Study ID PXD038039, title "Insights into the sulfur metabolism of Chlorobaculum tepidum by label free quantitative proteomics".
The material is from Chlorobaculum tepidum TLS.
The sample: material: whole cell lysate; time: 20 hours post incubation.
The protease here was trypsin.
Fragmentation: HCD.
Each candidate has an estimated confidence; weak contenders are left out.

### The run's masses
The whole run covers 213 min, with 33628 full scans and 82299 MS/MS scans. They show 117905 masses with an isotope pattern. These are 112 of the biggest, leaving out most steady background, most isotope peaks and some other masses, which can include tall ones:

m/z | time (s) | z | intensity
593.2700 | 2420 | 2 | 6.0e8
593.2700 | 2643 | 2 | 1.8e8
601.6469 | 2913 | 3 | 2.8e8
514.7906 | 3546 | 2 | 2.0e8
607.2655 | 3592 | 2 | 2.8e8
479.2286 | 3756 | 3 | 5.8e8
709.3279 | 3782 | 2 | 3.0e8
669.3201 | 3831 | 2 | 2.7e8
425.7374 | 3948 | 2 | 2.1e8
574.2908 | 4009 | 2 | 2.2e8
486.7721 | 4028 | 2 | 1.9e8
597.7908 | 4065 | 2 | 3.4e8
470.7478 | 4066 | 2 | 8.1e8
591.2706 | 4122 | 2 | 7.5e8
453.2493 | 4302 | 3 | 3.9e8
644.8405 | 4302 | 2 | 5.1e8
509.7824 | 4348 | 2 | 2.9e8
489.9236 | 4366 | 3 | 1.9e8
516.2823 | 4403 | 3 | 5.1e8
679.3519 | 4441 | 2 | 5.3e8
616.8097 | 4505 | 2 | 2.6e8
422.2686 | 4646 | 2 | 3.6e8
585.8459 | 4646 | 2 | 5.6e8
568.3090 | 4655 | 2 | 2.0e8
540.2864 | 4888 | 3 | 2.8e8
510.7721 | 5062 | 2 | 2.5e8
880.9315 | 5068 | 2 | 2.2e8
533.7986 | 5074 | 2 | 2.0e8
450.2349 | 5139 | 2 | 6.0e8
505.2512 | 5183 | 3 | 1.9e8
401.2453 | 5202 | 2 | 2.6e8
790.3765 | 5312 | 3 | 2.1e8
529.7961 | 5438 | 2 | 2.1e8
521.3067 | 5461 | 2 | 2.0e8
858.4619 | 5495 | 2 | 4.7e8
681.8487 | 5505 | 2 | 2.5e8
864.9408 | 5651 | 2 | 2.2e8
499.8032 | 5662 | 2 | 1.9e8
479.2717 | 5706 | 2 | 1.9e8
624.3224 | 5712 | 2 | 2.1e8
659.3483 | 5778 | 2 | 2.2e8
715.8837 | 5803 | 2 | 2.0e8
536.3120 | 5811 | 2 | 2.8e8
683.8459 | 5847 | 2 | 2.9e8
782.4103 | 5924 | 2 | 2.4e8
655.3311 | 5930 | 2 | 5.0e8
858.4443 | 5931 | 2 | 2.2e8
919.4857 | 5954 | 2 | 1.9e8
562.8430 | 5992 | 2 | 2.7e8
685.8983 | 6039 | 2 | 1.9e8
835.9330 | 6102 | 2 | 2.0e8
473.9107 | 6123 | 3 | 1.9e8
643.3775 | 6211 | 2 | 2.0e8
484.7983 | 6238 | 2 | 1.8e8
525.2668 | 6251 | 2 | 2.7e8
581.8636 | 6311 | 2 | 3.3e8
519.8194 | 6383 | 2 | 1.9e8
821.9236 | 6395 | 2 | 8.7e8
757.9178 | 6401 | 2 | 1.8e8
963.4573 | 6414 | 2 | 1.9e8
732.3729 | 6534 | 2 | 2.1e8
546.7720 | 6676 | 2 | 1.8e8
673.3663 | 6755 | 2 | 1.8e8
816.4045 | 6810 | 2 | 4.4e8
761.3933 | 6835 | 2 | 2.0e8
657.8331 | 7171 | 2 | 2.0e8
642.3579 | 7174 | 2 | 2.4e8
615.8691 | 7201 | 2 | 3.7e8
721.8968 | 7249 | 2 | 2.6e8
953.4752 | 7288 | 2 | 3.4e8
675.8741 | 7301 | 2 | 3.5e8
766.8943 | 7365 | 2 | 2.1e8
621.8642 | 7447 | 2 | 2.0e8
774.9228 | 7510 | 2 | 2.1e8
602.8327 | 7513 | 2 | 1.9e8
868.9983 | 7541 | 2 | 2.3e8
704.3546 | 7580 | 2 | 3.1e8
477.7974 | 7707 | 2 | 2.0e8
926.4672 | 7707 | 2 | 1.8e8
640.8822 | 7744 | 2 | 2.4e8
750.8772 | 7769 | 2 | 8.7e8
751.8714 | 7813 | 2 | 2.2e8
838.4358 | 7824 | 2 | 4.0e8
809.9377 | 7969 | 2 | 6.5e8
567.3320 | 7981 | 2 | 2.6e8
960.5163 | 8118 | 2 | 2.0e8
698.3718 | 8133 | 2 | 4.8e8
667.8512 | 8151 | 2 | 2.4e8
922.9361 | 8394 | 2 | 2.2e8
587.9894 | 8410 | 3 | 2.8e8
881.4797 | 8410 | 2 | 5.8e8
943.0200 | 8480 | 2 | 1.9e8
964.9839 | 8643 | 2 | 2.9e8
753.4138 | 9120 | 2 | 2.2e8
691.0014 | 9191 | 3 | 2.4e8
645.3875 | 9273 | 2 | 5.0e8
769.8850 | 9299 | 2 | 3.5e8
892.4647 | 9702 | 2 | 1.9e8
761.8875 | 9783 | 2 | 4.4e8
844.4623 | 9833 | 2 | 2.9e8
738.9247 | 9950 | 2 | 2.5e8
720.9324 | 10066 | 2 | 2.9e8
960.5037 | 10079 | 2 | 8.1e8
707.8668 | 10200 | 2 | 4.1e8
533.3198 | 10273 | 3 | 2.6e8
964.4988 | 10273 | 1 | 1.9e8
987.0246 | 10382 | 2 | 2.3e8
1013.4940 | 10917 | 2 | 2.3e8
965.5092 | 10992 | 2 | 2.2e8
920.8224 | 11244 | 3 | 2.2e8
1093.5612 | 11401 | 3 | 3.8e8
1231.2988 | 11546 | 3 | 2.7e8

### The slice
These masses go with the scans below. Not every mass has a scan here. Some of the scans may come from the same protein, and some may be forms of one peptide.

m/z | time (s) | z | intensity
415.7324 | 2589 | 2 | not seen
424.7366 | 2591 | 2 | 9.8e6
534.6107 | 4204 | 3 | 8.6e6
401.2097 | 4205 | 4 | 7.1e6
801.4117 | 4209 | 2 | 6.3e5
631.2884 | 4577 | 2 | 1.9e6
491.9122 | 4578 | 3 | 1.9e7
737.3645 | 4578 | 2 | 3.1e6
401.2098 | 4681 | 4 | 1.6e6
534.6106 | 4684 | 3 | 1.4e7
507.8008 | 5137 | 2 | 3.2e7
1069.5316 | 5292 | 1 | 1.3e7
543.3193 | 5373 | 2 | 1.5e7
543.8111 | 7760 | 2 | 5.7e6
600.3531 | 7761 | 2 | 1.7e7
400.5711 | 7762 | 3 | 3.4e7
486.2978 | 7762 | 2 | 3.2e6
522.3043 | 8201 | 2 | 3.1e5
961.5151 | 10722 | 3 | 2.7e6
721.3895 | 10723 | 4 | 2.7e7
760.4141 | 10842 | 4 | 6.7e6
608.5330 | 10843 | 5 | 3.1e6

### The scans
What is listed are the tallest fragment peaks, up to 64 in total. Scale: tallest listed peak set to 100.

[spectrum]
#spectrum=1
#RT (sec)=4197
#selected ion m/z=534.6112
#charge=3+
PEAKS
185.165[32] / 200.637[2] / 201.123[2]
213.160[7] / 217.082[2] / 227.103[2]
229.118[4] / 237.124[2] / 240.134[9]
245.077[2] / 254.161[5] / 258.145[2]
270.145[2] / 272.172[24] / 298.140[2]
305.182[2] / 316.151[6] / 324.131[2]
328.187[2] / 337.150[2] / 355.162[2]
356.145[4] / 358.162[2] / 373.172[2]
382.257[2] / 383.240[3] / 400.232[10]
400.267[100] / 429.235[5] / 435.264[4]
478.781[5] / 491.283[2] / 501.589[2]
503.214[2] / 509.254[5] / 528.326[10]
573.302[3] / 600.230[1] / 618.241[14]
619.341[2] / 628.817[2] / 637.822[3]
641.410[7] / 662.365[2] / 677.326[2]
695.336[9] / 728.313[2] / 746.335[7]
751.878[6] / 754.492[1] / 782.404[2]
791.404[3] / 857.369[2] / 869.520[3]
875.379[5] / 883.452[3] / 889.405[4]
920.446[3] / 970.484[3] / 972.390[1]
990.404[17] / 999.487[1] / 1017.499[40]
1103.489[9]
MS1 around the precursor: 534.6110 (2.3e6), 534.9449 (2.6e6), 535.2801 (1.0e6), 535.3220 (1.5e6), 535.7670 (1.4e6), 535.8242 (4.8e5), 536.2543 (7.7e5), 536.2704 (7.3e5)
Top hit: VLDEKPEEFDPRK
How sure: 99%
Close rivals: none
Source protein: fructose-bisphosphate aldolase (fbaA, Q8KDJ7)
Annotation: 185.17 (a2+), 200.64 (y3++), 201.12 (internal LD-CO), 213.16 (b2+), 217.08 (internal DE-CO), 227.10 (internal PE), 229.12 (internal LD), 240.13 (internal EK-H2O), 245.08 (internal DE), 254.16 (internal PR), 258.15 (internal EK), 328.19 (b3+), 355.16 (internal DEK-H2O), 356.15 (internal PEE), 358.16 (internal LDE), 373.17 (internal DEK), 382.26 (y3-H2O+), 383.24 (y3-NH3+), 400.27 (y3+), 501.59 (y12+++), 503.21 (internal PEEF), 509.25 (y8++), 573.30 (y9++), 618.24 (internal PEEFD), 628.82 (y10-H2O++), 637.82 (y10++), 662.37 (y5+), 695.34 (y11++), 751.88 (y12++), 791.40 (y6+), 920.45 (y7+), 999.49 (y8-H2O+), 1017.50 (y8+)

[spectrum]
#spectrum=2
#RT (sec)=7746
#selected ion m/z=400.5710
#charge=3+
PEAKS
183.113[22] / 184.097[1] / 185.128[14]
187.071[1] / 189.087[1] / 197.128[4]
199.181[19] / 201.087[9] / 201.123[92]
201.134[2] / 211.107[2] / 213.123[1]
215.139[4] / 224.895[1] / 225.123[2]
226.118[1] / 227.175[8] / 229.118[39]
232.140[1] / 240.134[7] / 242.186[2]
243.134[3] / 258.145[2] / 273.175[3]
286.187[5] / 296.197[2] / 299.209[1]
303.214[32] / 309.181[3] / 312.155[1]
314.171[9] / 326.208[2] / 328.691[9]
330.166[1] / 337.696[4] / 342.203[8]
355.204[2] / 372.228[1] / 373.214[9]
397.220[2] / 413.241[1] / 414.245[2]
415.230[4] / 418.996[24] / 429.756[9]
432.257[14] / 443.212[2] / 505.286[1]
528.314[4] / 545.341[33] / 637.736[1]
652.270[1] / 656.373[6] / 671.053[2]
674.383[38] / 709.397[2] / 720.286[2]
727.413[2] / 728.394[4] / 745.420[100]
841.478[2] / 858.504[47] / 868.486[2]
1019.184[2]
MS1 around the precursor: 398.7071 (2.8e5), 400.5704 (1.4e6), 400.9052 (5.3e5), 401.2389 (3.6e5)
Top hit: LDILAEIEKR
How sure: 99%
Close rivals: none
Source protein: fructose-bisphosphate aldolase (fbaA, Q8KDJ7)
Annotation: 185.13 (internal LA), 199.18 (internal IL-CO), 201.09 (internal AE), 201.12 (a2+), 211.11 (b2-H2O+), 215.14 (internal EI-CO), 225.12 (internal EI-H2O), 227.18 (internal IL), 229.12 (b2+), 240.13 (internal EK-H2O), 243.13 (internal EI), 258.15 (internal EK), 273.18 (y4++), 286.19 (y2-NH3+), 303.21 (y2+), 314.17 (internal LAE), 328.69 (y5-H2O++), 337.70 (y5++), 342.20 (b3+), 373.21 (y6++), 413.24 (internal DILA), 414.25 (y3-H2O+), 415.23 (y3-NH3+), 429.76 (y7++), 432.26 (y3+), 443.21 (internal AEIE), 528.31 (y4-NH3+), 545.34 (y4+), 656.37 (y5-H2O+), 674.38 (y5+), 727.41 (y6-H2O+), 728.39 (y6-NH3+), 745.42 (y6+), 841.48 (y7-NH3+), 858.50 (y7+)

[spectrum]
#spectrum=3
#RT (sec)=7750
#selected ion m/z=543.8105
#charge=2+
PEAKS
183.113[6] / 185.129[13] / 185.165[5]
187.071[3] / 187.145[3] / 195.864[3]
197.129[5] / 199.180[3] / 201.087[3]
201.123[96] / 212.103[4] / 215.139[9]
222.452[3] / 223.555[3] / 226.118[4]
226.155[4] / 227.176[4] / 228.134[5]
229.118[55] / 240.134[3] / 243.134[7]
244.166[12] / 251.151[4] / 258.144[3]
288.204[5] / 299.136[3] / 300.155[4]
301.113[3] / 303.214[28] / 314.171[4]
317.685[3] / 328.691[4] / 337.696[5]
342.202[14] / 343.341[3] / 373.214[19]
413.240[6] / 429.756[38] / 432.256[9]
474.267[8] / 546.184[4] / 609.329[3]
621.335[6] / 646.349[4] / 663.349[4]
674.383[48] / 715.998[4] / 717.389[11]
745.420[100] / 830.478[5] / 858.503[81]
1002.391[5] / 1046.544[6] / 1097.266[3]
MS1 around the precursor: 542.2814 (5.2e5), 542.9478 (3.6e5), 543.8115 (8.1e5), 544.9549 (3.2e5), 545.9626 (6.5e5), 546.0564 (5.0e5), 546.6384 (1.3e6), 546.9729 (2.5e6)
Against scan 2, the neutral mass is about 113.08 Da lighter. The two peak together, so the shorter may have broken off the longer in the ion source. Shared peaks include that scan's y2+, y3+, y5+, y5++, y6+, y6++, y7+ and y7++. Shifted by that mass: that scan's b3+ to 229.12 (b2+ here).
Top hit: DILAEIEKR
How sure: 98%
Close rivals: none
Source protein: fructose-bisphosphate aldolase (fbaA, Q8KDJ7)
Annotation: 185.13 (internal LA), 199.18 (internal IL-CO), 201.09 (internal AE), 201.12 (a2+), 215.14 (internal EI-CO), 227.18 (internal IL), 229.12 (b2+), 240.13 (internal EK-H2O), 243.13 (internal EI), 258.14 (internal EK), 303.21 (y2+), 314.17 (internal LAE), 328.69 (y5-H2O++), 337.70 (y5++), 342.20 (b3+), 373.21 (y6++), 413.24 (b4+), 429.76 (y7++), 432.26 (y3+), 674.38 (y5+), 745.42 (y6+), 858.50 (y7+)

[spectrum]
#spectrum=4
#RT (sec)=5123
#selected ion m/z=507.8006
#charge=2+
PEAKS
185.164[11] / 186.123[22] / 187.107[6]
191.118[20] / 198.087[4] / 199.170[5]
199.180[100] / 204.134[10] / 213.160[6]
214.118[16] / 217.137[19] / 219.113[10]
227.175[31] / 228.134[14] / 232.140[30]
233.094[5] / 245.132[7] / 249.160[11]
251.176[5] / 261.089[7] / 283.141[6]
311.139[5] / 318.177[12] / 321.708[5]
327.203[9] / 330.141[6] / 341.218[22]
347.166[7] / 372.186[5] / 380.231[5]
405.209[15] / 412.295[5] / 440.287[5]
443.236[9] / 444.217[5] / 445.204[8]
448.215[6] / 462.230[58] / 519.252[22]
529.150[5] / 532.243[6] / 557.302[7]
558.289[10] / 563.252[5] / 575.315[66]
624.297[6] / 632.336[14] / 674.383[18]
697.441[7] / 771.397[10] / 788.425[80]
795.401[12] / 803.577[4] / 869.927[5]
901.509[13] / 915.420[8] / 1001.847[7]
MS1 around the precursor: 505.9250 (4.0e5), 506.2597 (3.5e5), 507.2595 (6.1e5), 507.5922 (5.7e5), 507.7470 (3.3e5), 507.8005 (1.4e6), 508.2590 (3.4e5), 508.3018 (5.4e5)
Top hit: IINVLGSNGK
How sure: 99%
Close rivals: none
Source protein: fructose-bisphosphate aldolase (fbaA, Q8KDJ7)
Annotation: 185.16 (internal VL-CO), 186.12 (y2-H2O+), 187.11 (y2-NH3+), 199.18 (a2+), 204.13 (y2+), 213.16 (internal VL), 214.12 (internal NV), 227.18 (b2+), 228.13 (internal IN), 318.18 (y3+), 327.20 (internal INV), 341.22 (b3+), 372.19 (internal LGSN), 405.21 (y4+), 412.30 (a4+), 440.29 (b4+), 444.22 (y5-H2O+), 445.20 (y5-NH3+), 462.23 (y5+), 557.30 (y6-H2O+), 558.29 (y6-NH3+), 575.32 (y6+), 674.38 (y7+), 771.40 (y8-NH3+), 788.43 (y8+), 901.51 (y9+)

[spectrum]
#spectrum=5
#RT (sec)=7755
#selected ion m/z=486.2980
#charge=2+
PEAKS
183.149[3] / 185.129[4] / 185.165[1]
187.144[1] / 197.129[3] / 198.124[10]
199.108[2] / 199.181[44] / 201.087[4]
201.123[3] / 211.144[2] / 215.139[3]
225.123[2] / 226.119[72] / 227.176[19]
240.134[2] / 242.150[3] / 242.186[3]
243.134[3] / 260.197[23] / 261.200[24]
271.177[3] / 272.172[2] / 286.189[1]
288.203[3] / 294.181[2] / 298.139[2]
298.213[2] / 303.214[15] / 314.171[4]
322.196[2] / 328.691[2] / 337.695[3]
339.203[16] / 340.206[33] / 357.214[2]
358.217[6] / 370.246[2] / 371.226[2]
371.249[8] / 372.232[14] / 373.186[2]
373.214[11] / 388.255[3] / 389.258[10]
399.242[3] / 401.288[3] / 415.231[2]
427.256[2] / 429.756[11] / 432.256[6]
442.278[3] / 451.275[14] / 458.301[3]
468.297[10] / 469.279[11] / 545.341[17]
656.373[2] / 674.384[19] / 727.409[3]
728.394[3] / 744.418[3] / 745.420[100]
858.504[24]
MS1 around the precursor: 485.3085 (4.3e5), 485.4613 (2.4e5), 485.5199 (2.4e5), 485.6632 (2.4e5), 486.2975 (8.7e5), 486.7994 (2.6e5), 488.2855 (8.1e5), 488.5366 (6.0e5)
Relative to scan 3, the neutral mass is about 115.03 Da lighter. The peaks in common include scan 3's y2+, y3+, y5+, y5++, y6+, y6++, y7+ and y7++. Shifted by that mass: that scan's b3+ to 227.18 (b2+ here), b4+ to 298.21 (b3+ here).
Top hit: ILAEIEKR
How sure: 99%
Close rivals: none
Source protein: fructose-bisphosphate aldolase (fbaA, Q8KDJ7)
Annotation: 185.13 (internal LA), 199.18 (a2+), 201.09 (internal AE), 215.14 (internal EI-CO), 225.12 (internal EI-H2O), 227.18 (b2+), 243.13 (internal EI), 286.19 (y2-NH3+), 298.21 (b3+), 303.21 (y2+), 314.17 (internal LAE), 328.69 (y5-H2O++), 337.70 (y5++), 373.21 (y6++), 399.24 (b7++), 415.23 (y3-NH3+), 427.26 (b4+), 429.76 (y7++), 432.26 (y3+), 545.34 (y4+), 656.37 (y5-H2O+), 674.38 (y5+), 727.41 (y6-H2O+), 728.39 (y6-NH3+), 745.42 (y6+), 858.50 (y7+)

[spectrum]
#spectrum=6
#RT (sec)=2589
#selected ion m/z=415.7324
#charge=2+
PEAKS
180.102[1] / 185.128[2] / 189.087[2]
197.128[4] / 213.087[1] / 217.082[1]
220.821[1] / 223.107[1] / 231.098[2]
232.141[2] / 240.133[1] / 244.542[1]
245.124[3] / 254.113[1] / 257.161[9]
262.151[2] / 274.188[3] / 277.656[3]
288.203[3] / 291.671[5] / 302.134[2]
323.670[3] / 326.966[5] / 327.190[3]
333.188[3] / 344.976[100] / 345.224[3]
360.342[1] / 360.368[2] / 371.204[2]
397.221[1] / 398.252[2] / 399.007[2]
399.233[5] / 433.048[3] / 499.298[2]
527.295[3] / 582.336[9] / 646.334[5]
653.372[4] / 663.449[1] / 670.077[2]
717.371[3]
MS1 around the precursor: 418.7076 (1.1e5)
Top hit: LAM(+15.99)T(-18.01)AAVR
How sure: 85%
Close rivals: none
Source protein: fructose-bisphosphate aldolase (fbaA, Q8KDJ7)
Annotation: 185.13 (b2+), 257.16 (y2-NH3+), 274.19 (y2+), 291.67 (y6-CH4SO++), 323.67 (y6++), 345.22 (y3+), 398.25 (y4-H2O+), 399.23 (y4-NH3+), 499.30 (y5+), 582.34 (y6-CH4SO+), 646.33 (y6+), 653.37 (y7-CH4SO+), 717.37 (y7+)

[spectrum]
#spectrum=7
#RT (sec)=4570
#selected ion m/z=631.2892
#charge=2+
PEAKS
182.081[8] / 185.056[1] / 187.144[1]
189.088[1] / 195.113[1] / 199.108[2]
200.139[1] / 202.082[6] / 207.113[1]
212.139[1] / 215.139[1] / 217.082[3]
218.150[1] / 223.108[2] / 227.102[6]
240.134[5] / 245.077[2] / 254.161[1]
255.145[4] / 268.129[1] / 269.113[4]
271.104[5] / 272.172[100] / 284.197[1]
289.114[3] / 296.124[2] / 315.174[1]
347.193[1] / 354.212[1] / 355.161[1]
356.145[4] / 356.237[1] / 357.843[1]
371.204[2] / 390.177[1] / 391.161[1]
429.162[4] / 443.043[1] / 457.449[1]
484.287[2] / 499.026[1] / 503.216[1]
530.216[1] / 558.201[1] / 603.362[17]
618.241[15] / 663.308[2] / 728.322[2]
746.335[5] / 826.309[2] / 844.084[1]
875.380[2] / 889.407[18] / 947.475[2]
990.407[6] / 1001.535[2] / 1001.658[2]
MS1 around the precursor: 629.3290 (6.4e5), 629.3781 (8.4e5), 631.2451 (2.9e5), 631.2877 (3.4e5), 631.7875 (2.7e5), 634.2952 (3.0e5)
Top hit: DEKPEEFDPR
How sure: 99%
Close rivals: none
Source protein: fructose-bisphosphate aldolase (fbaA, Q8KDJ7)
Annotation: 199.11 (internal PE-CO), 217.08 (a2+), 227.10 (internal PE), 245.08 (b2+), 254.16 (y2-H2O+), 255.15 (y2-NH3+), 272.17 (y2+), 355.16 (b3-H2O+), 356.15 (b3-NH3+), 503.22 (internal PEEF), 618.24 (internal PEEFD), 663.31 (y5+), 875.38 (b7+), 889.41 (y7+), 990.41 (b8+)

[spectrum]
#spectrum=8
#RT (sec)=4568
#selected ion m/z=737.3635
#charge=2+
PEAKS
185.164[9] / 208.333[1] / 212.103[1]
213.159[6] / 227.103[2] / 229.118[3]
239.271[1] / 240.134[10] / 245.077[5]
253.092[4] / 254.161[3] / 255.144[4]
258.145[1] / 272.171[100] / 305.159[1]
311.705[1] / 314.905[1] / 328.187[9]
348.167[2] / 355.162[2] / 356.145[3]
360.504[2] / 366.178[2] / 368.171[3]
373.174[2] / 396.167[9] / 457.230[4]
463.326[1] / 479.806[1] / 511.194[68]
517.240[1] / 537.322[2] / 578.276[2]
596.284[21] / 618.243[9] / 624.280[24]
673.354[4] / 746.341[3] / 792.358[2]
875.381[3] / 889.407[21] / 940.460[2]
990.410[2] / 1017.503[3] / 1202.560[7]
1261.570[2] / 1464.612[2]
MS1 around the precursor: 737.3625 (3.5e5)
Compared with scan 1, the neutral mass is about 128.10 Da lighter. Recurring here: scan 1's b2+ and b3+. Moved by the same mass: that scan's y3+ to 272.17 (y2+ here), y7+ to 792.36 (y6+ here), y8+ to 889.41 (y7+ here).
Top hit: VLDEKPEEFDPR
How sure: 99%
Close rivals: none
Source protein: fructose-bisphosphate aldolase (fbaA, Q8KDJ7)
Annotation: 185.16 (a2+), 213.16 (b2+), 227.10 (internal PE), 229.12 (internal LD), 240.13 (internal EK-H2O), 245.08 (internal DE), 254.16 (y2-H2O+), 255.14 (y2-NH3+), 258.15 (internal EK), 272.17 (y2+), 328.19 (b3+), 355.16 (internal DEK-H2O), 356.15 (internal PEE), 373.17 (internal DEK), 457.23 (b4+), 517.24 (y4-NH3+), 618.24 (internal PEEFD), 792.36 (y6+), 889.41 (y7+), 940.46 (b8+), 1017.50 (y8+), 1202.56 (b10+), 1261.57 (y10+)

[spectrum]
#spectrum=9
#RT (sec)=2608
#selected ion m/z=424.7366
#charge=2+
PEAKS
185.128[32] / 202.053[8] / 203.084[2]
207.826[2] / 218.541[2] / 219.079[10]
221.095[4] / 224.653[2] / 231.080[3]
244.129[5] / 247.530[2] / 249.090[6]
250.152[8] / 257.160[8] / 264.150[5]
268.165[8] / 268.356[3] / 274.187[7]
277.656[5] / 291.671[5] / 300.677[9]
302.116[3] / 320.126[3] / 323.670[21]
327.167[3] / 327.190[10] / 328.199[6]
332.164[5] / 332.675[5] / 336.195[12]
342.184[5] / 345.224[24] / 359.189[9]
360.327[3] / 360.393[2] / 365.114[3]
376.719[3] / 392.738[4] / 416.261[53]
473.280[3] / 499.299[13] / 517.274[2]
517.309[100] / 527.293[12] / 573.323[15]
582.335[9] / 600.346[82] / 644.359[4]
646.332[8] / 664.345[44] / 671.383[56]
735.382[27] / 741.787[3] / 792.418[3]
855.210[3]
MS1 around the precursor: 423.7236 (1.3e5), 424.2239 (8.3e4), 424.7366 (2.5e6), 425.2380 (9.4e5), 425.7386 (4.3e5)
Compared with scan 6, this peptide measures about 18.01 Da heavier. Recurring here: that scan's b2+, y2+ and y3+. Moved by the same mass, divided by the ion's charge: that scan's y5+ to 517.31, y6+ to 664.35, y6++ to 332.68, y7+ to 735.38.
Top hit: LAM(+15.99)TAAVR
How sure: 99%
Close rivals: none
Source protein: fructose-bisphosphate aldolase (fbaA, Q8KDJ7)
Annotation: 185.13 (b2+), 219.08 (internal AM(+15.99)), 221.10 (internal M(+15.99)T-CO), 231.08 (internal M(+15.99)T-H2O), 244.13 (internal TAA), 249.09 (internal M(+15.99)T), 250.15 (y5-H2O++), 257.16 (y2-NH3+), 268.17 (b3-CH4SO+), 274.19 (y2+), 300.68 (y6-CH4SO++), 302.12 (internal AM(+15.99)T-H2O), 320.13 (internal AM(+15.99)T), 323.67 (y6-H2O++), 328.20 (y3-NH3+), 332.16 (b3+), 332.68 (y6++), 345.22 (y3+), 359.19 (y7-H2O++), 392.74 (prec-CH4SO++), 416.26 (y4+), 499.30 (y5-H2O+), 517.31 (y5+), 600.35 (y6-CH4SO+), 646.33 (y6-H2O+), 664.35 (y6+), 671.38 (y7-CH4SO+), 735.38 (y7+)

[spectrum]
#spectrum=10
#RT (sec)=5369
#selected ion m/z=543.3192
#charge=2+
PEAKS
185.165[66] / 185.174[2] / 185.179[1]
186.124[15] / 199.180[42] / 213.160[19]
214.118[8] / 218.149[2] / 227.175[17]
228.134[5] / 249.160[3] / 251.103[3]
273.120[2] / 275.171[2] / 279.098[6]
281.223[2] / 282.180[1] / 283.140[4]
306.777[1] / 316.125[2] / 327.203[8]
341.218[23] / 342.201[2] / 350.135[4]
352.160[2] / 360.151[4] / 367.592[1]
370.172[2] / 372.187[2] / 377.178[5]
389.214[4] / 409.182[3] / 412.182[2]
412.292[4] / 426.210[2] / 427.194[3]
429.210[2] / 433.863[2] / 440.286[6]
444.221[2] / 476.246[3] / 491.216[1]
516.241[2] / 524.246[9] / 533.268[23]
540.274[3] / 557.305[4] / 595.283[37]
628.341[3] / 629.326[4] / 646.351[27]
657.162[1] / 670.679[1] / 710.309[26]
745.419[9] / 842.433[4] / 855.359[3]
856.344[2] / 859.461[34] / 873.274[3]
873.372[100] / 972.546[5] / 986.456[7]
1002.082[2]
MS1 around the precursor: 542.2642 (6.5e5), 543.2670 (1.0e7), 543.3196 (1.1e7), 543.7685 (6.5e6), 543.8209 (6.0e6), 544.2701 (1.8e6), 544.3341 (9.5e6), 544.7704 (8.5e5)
Against scan 4, the neutral mass is about 71.04 Da heavier. The peaks in common include that scan's b2+, b3+ and b4+. Moved by the same mass: scan 4's y2+ to 275.17 (y3+ here), y3+ to 389.21 (y4+ here), y4+ to 476.25 (y5+ here), y5+ to 533.27 (y6+ here), y6+ to 646.35 (y7+ here).
Top hit: IINVLGSNGKA
How sure: 99%
Close rivals: none
Source protein: fructose-bisphosphate aldolase (fbaA, Q8KDJ7)
Annotation: 199.18 (a2+), 218.15 (y2+), 227.18 (b2+), 275.17 (y3+), 316.13 (internal GSNG), 327.20 (internal INV), 341.22 (b3+), 372.19 (y4-NH3+), 389.21 (y4+), 412.29 (a4+), 440.29 (b4+), 476.25 (y5+), 516.24 (y6-NH3+), 533.27 (y6+), 628.34 (y7-H2O+), 629.33 (y7-NH3+), 646.35 (y7+), 745.42 (y8+), 842.43 (y9-NH3+), 859.46 (y9+), 972.55 (y10+)
Another precursor seems to contribute: VIYDAFSDR (2+), giving 213.16 (b2+), 377.18 (y3+), 524.25 (y4+), 595.28 (y5+), 710.31 (y6+), 873.37 (y7+), 986.46 (y8+)

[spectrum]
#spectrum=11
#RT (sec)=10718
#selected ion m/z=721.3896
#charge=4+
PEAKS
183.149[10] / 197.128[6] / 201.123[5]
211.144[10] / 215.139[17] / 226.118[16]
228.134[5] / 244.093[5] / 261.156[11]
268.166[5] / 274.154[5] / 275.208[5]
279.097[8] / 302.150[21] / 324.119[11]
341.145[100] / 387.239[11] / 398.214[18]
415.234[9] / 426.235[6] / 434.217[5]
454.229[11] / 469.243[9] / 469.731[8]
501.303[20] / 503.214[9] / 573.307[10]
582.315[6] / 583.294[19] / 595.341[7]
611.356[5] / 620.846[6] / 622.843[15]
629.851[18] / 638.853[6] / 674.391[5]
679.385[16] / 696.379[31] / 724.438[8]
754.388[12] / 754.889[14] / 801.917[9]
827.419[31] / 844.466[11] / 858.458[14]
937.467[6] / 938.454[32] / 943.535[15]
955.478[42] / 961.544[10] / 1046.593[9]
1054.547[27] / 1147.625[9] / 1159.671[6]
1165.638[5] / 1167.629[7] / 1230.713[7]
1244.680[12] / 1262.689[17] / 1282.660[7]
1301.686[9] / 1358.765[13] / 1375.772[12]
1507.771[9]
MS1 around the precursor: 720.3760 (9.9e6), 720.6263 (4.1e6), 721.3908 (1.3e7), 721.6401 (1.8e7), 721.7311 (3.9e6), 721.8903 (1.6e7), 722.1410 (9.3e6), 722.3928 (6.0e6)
Top hit: IPGFPIVLHGASSVPQDLVQMINAHGGK
How sure: 99%
Close rivals: none
Source protein: fructose-bisphosphate aldolase (fbaA, Q8KDJ7)
Annotation: 183.15 (a2+), 197.13 (internal VP), 211.14 (b2+), 226.12 (internal PQ), 228.13 (internal VQ), 244.09 (internal QD), 261.16 (y3+), 268.17 (b3+), 302.15 (internal PGF), 341.15 (internal PQD), 387.24 (a4+), 398.21 (y4+), 415.23 (b4+), 454.23 (internal PQDL), 469.73 (y9-NH3++), 583.29 (y6+), 595.34 (b12++), 611.36 (internal PGFPIV), 629.85 (b13-H2O++), 638.85 (b13++), 679.39 (b14-H2O++), 696.38 (y7+), 724.44 (b7+), 754.39 (y14++), 754.89 (y14++ iso1), 827.42 (y8+), 858.46 (b17++), 938.45 (y9-NH3+), 955.48 (y9+), 1054.55 (y10+), 1167.63 (y11+), 1282.66 (y12+), 1375.77 (b14+), 1507.77 (y14+)

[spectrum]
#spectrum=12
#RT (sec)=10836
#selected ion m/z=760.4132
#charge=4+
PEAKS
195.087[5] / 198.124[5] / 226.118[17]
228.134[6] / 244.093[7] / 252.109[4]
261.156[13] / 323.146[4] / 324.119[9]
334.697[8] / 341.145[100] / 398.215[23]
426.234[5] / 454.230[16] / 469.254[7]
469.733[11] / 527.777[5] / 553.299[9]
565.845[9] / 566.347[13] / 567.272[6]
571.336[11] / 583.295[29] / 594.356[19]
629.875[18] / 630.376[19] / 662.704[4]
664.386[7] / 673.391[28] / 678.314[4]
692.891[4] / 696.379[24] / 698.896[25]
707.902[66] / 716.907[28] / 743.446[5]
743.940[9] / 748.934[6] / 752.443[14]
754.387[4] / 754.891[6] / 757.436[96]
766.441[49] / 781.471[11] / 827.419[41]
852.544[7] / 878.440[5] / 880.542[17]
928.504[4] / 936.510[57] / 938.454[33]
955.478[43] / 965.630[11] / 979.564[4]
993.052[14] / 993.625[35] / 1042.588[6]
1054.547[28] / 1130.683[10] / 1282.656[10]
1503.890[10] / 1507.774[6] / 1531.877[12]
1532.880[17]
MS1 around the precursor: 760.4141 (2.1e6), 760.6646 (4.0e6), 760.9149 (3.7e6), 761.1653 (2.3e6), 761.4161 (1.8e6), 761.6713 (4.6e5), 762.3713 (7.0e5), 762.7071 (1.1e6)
Relative to scan 11, the neutral mass is about 156.09 Da heavier. Recurring here: scan 11's y6+, y7+, y8+, y9+, y10+, y12+, y14+ and y14++. Moved by the same mass, divided by the ion's charge: that scan's b4+ to 571.34 (b5+ here), b7+ to 880.54 (b8+ here), b12++ to 673.39 (b13++ here), b13++ to 716.91 (b14++ here), b14+ to 1531.88 (b15+ here).
Top hit: RIPGFPIVLHGASSVPQDLVQMINAHGGK
How sure: 99%
Close rivals: none
Source protein: fructose-bisphosphate aldolase (fbaA, Q8KDJ7)
Annotation: 195.09 (internal HG), 198.12 (internal PQ-CO), 226.12 (internal PQ), 228.13 (internal VQ), 244.09 (internal QD), 252.11 (internal HGG), 261.16 (y3+), 323.15 (internal NAH), 334.70 (b6++), 341.15 (internal PQD), 398.22 (y4+), 454.23 (internal PQDL), 469.25 (y5+), 469.73 (y9-NH3++), 527.78 (y10++), 553.30 (internal PQDLV), 565.85 (b10++), 571.34 (b5+), 583.30 (y6+), 594.36 (b11++), 629.88 (b12++), 630.38 (b12++ iso1), 664.39 (b13-H2O++), 673.39 (b13++), 696.38 (y7+), 707.90 (b14-H2O++), 716.91 (b14++), 754.39 (y14++), 754.89 (y14++ iso1), 757.44 (b15-H2O++), 766.44 (b15++), 781.47 (b7+), 827.42 (y8+), 852.54 (a8+), 880.54 (b8+), 936.51 (b18++), 938.45 (y9-NH3+), 955.48 (y9+), 965.63 (a9+), 993.05 (b19++), 993.63 (b9+), 1042.59 (b20++), 1054.55 (y10+), 1130.68 (b10+), 1282.66 (y12+), 1503.89 (a15+), 1507.77 (y14+), 1531.88 (b15+), 1532.88 (b15+ iso1)

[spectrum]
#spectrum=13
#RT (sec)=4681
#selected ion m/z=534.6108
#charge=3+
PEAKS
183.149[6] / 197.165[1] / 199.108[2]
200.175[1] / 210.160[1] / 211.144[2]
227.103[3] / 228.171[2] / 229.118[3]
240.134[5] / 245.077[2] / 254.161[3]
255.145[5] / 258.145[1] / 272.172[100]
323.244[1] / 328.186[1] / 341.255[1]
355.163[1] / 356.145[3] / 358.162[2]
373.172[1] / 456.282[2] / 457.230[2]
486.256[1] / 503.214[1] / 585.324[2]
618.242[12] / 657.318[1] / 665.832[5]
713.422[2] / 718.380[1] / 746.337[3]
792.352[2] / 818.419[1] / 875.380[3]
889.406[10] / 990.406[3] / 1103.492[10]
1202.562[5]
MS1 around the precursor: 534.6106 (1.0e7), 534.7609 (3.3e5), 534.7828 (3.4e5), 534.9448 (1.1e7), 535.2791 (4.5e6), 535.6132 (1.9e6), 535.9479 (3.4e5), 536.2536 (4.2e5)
Relative to scan 8, this peptide measures about 128.10 Da heavier. Recurring here: scan 8's y2+, y6+ and y7+. Shifted by that mass: scan 8's b2+ to 341.26 (b3+ here), b3+ to 456.28 (b4+ here), b4+ to 585.32 (b5+ here).
Top hit: KVLDEKPEEFDPR
How sure: 99%
Close rivals: none
Source protein: fructose-bisphosphate aldolase (fbaA, Q8KDJ7)
Annotation: 199.11 (internal PE-CO), 200.18 (a2+), 210.16 (b2-H2O+), 211.14 (b2-NH3+), 227.10 (internal PE), 228.17 (b2+), 229.12 (internal LD), 240.13 (internal EK-H2O), 245.08 (internal DE), 254.16 (y2-H2O+), 255.15 (y2-NH3+), 258.15 (internal EK), 272.17 (y2+), 323.24 (b3-H2O+), 328.19 (internal VLD), 341.26 (b3+), 355.16 (internal DEK-H2O), 356.15 (internal PEE), 358.16 (internal LDE), 373.17 (internal DEK), 456.28 (b4+), 457.23 (internal VLDE), 486.26 (internal LDEK), 503.21 (internal PEEF), 585.32 (b5+), 618.24 (internal PEEFD), 657.32 (b11-NH3++), 665.83 (b11++), 713.42 (b6+), 792.35 (y6+), 889.41 (y7+)

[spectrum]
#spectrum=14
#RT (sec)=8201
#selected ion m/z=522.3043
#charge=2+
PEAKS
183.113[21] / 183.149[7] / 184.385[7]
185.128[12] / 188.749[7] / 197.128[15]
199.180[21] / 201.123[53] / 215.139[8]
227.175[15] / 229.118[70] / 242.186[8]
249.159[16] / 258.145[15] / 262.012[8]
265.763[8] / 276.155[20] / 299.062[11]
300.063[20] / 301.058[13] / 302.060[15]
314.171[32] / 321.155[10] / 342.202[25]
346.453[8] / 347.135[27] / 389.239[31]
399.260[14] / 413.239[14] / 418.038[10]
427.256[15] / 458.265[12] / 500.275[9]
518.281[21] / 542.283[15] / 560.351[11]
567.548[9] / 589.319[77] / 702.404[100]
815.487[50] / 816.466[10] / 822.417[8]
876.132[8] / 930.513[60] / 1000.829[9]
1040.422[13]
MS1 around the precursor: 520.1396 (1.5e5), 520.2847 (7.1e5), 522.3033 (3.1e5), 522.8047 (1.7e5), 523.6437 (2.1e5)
Against scan 2, this peptide measures about 156.10 Da lighter. The peaks in common include scan 2's b2+ and b3+. Shifted by that mass: scan 2's y3+ to 276.16 (y2+ here), y4+ to 389.24 (y3+ here), y5+ to 518.28 (y4+ here), y6+ to 589.32 (y5+ here), y7+ to 702.40 (y6+ here).
Top hit: LDILAEIEK
How sure: 99%
Close rivals: none
Source protein: fructose-bisphosphate aldolase (fbaA, Q8KDJ7)
Annotation: 185.13 (internal LA), 199.18 (internal IL-CO), 201.12 (a2+), 227.18 (internal IL), 229.12 (b2+), 258.15 (y2-H2O+), 276.16 (y2+), 314.17 (internal LAE), 342.20 (b3+), 389.24 (y3+), 413.24 (internal DILA), 427.26 (internal ILAE), 500.28 (y4-H2O+), 518.28 (y4+), 589.32 (y5+), 702.40 (y6+), 815.49 (y7+), 930.51 (y8+)

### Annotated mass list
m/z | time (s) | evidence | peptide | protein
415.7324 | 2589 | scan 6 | LAM(+15.99)T(-18.01)AAVR | fbaA
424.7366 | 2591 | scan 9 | LAM(+15.99)TAAVR | fbaA
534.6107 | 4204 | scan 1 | VLDEKPEEFDPRK | fbaA
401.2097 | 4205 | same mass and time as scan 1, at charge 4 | VLDEKPEEFDPRK | fbaA
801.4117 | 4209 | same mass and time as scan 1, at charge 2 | VLDEKPEEFDPRK | fbaA
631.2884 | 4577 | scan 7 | DEKPEEFDPR | fbaA
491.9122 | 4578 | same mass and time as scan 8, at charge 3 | VLDEKPEEFDPR | fbaA
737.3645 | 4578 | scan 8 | VLDEKPEEFDPR | fbaA
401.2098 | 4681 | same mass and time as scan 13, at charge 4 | KVLDEKPEEFDPR | fbaA
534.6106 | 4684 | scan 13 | KVLDEKPEEFDPR | fbaA
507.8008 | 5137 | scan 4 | IINVLGSNGK | fbaA
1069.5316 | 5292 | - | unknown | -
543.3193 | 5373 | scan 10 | IINVLGSNGKA | fbaA
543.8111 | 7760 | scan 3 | DILAEIEKR | fbaA
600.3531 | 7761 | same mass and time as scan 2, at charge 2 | LDILAEIEKR | fbaA
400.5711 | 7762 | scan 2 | LDILAEIEKR | fbaA
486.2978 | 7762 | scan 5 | ILAEIEKR | fbaA
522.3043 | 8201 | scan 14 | LDILAEIEK | fbaA
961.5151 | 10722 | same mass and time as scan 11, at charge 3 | IPGFPIVLHGASSVPQDLVQMINAHGGK | fbaA
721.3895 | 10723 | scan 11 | IPGFPIVLHGASSVPQDLVQMINAHGGK | fbaA
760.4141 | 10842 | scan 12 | RIPGFPIVLHGASSVPQDLVQMINAHGGK | fbaA
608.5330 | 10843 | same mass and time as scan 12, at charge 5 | RIPGFPIVLHGASSVPQDLVQMINAHGGK | fbaA

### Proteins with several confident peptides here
- Scans 1, 2, 3, 4, 5, 6, 7, 8, 9, 10, 11, 12, 13 and 14: 13 peptides of fructose-bisphosphate aldolase (fbaA, Q8KDJ7). These scans cover residues 207-244, 275-296 and 313-323 of its 323 residues.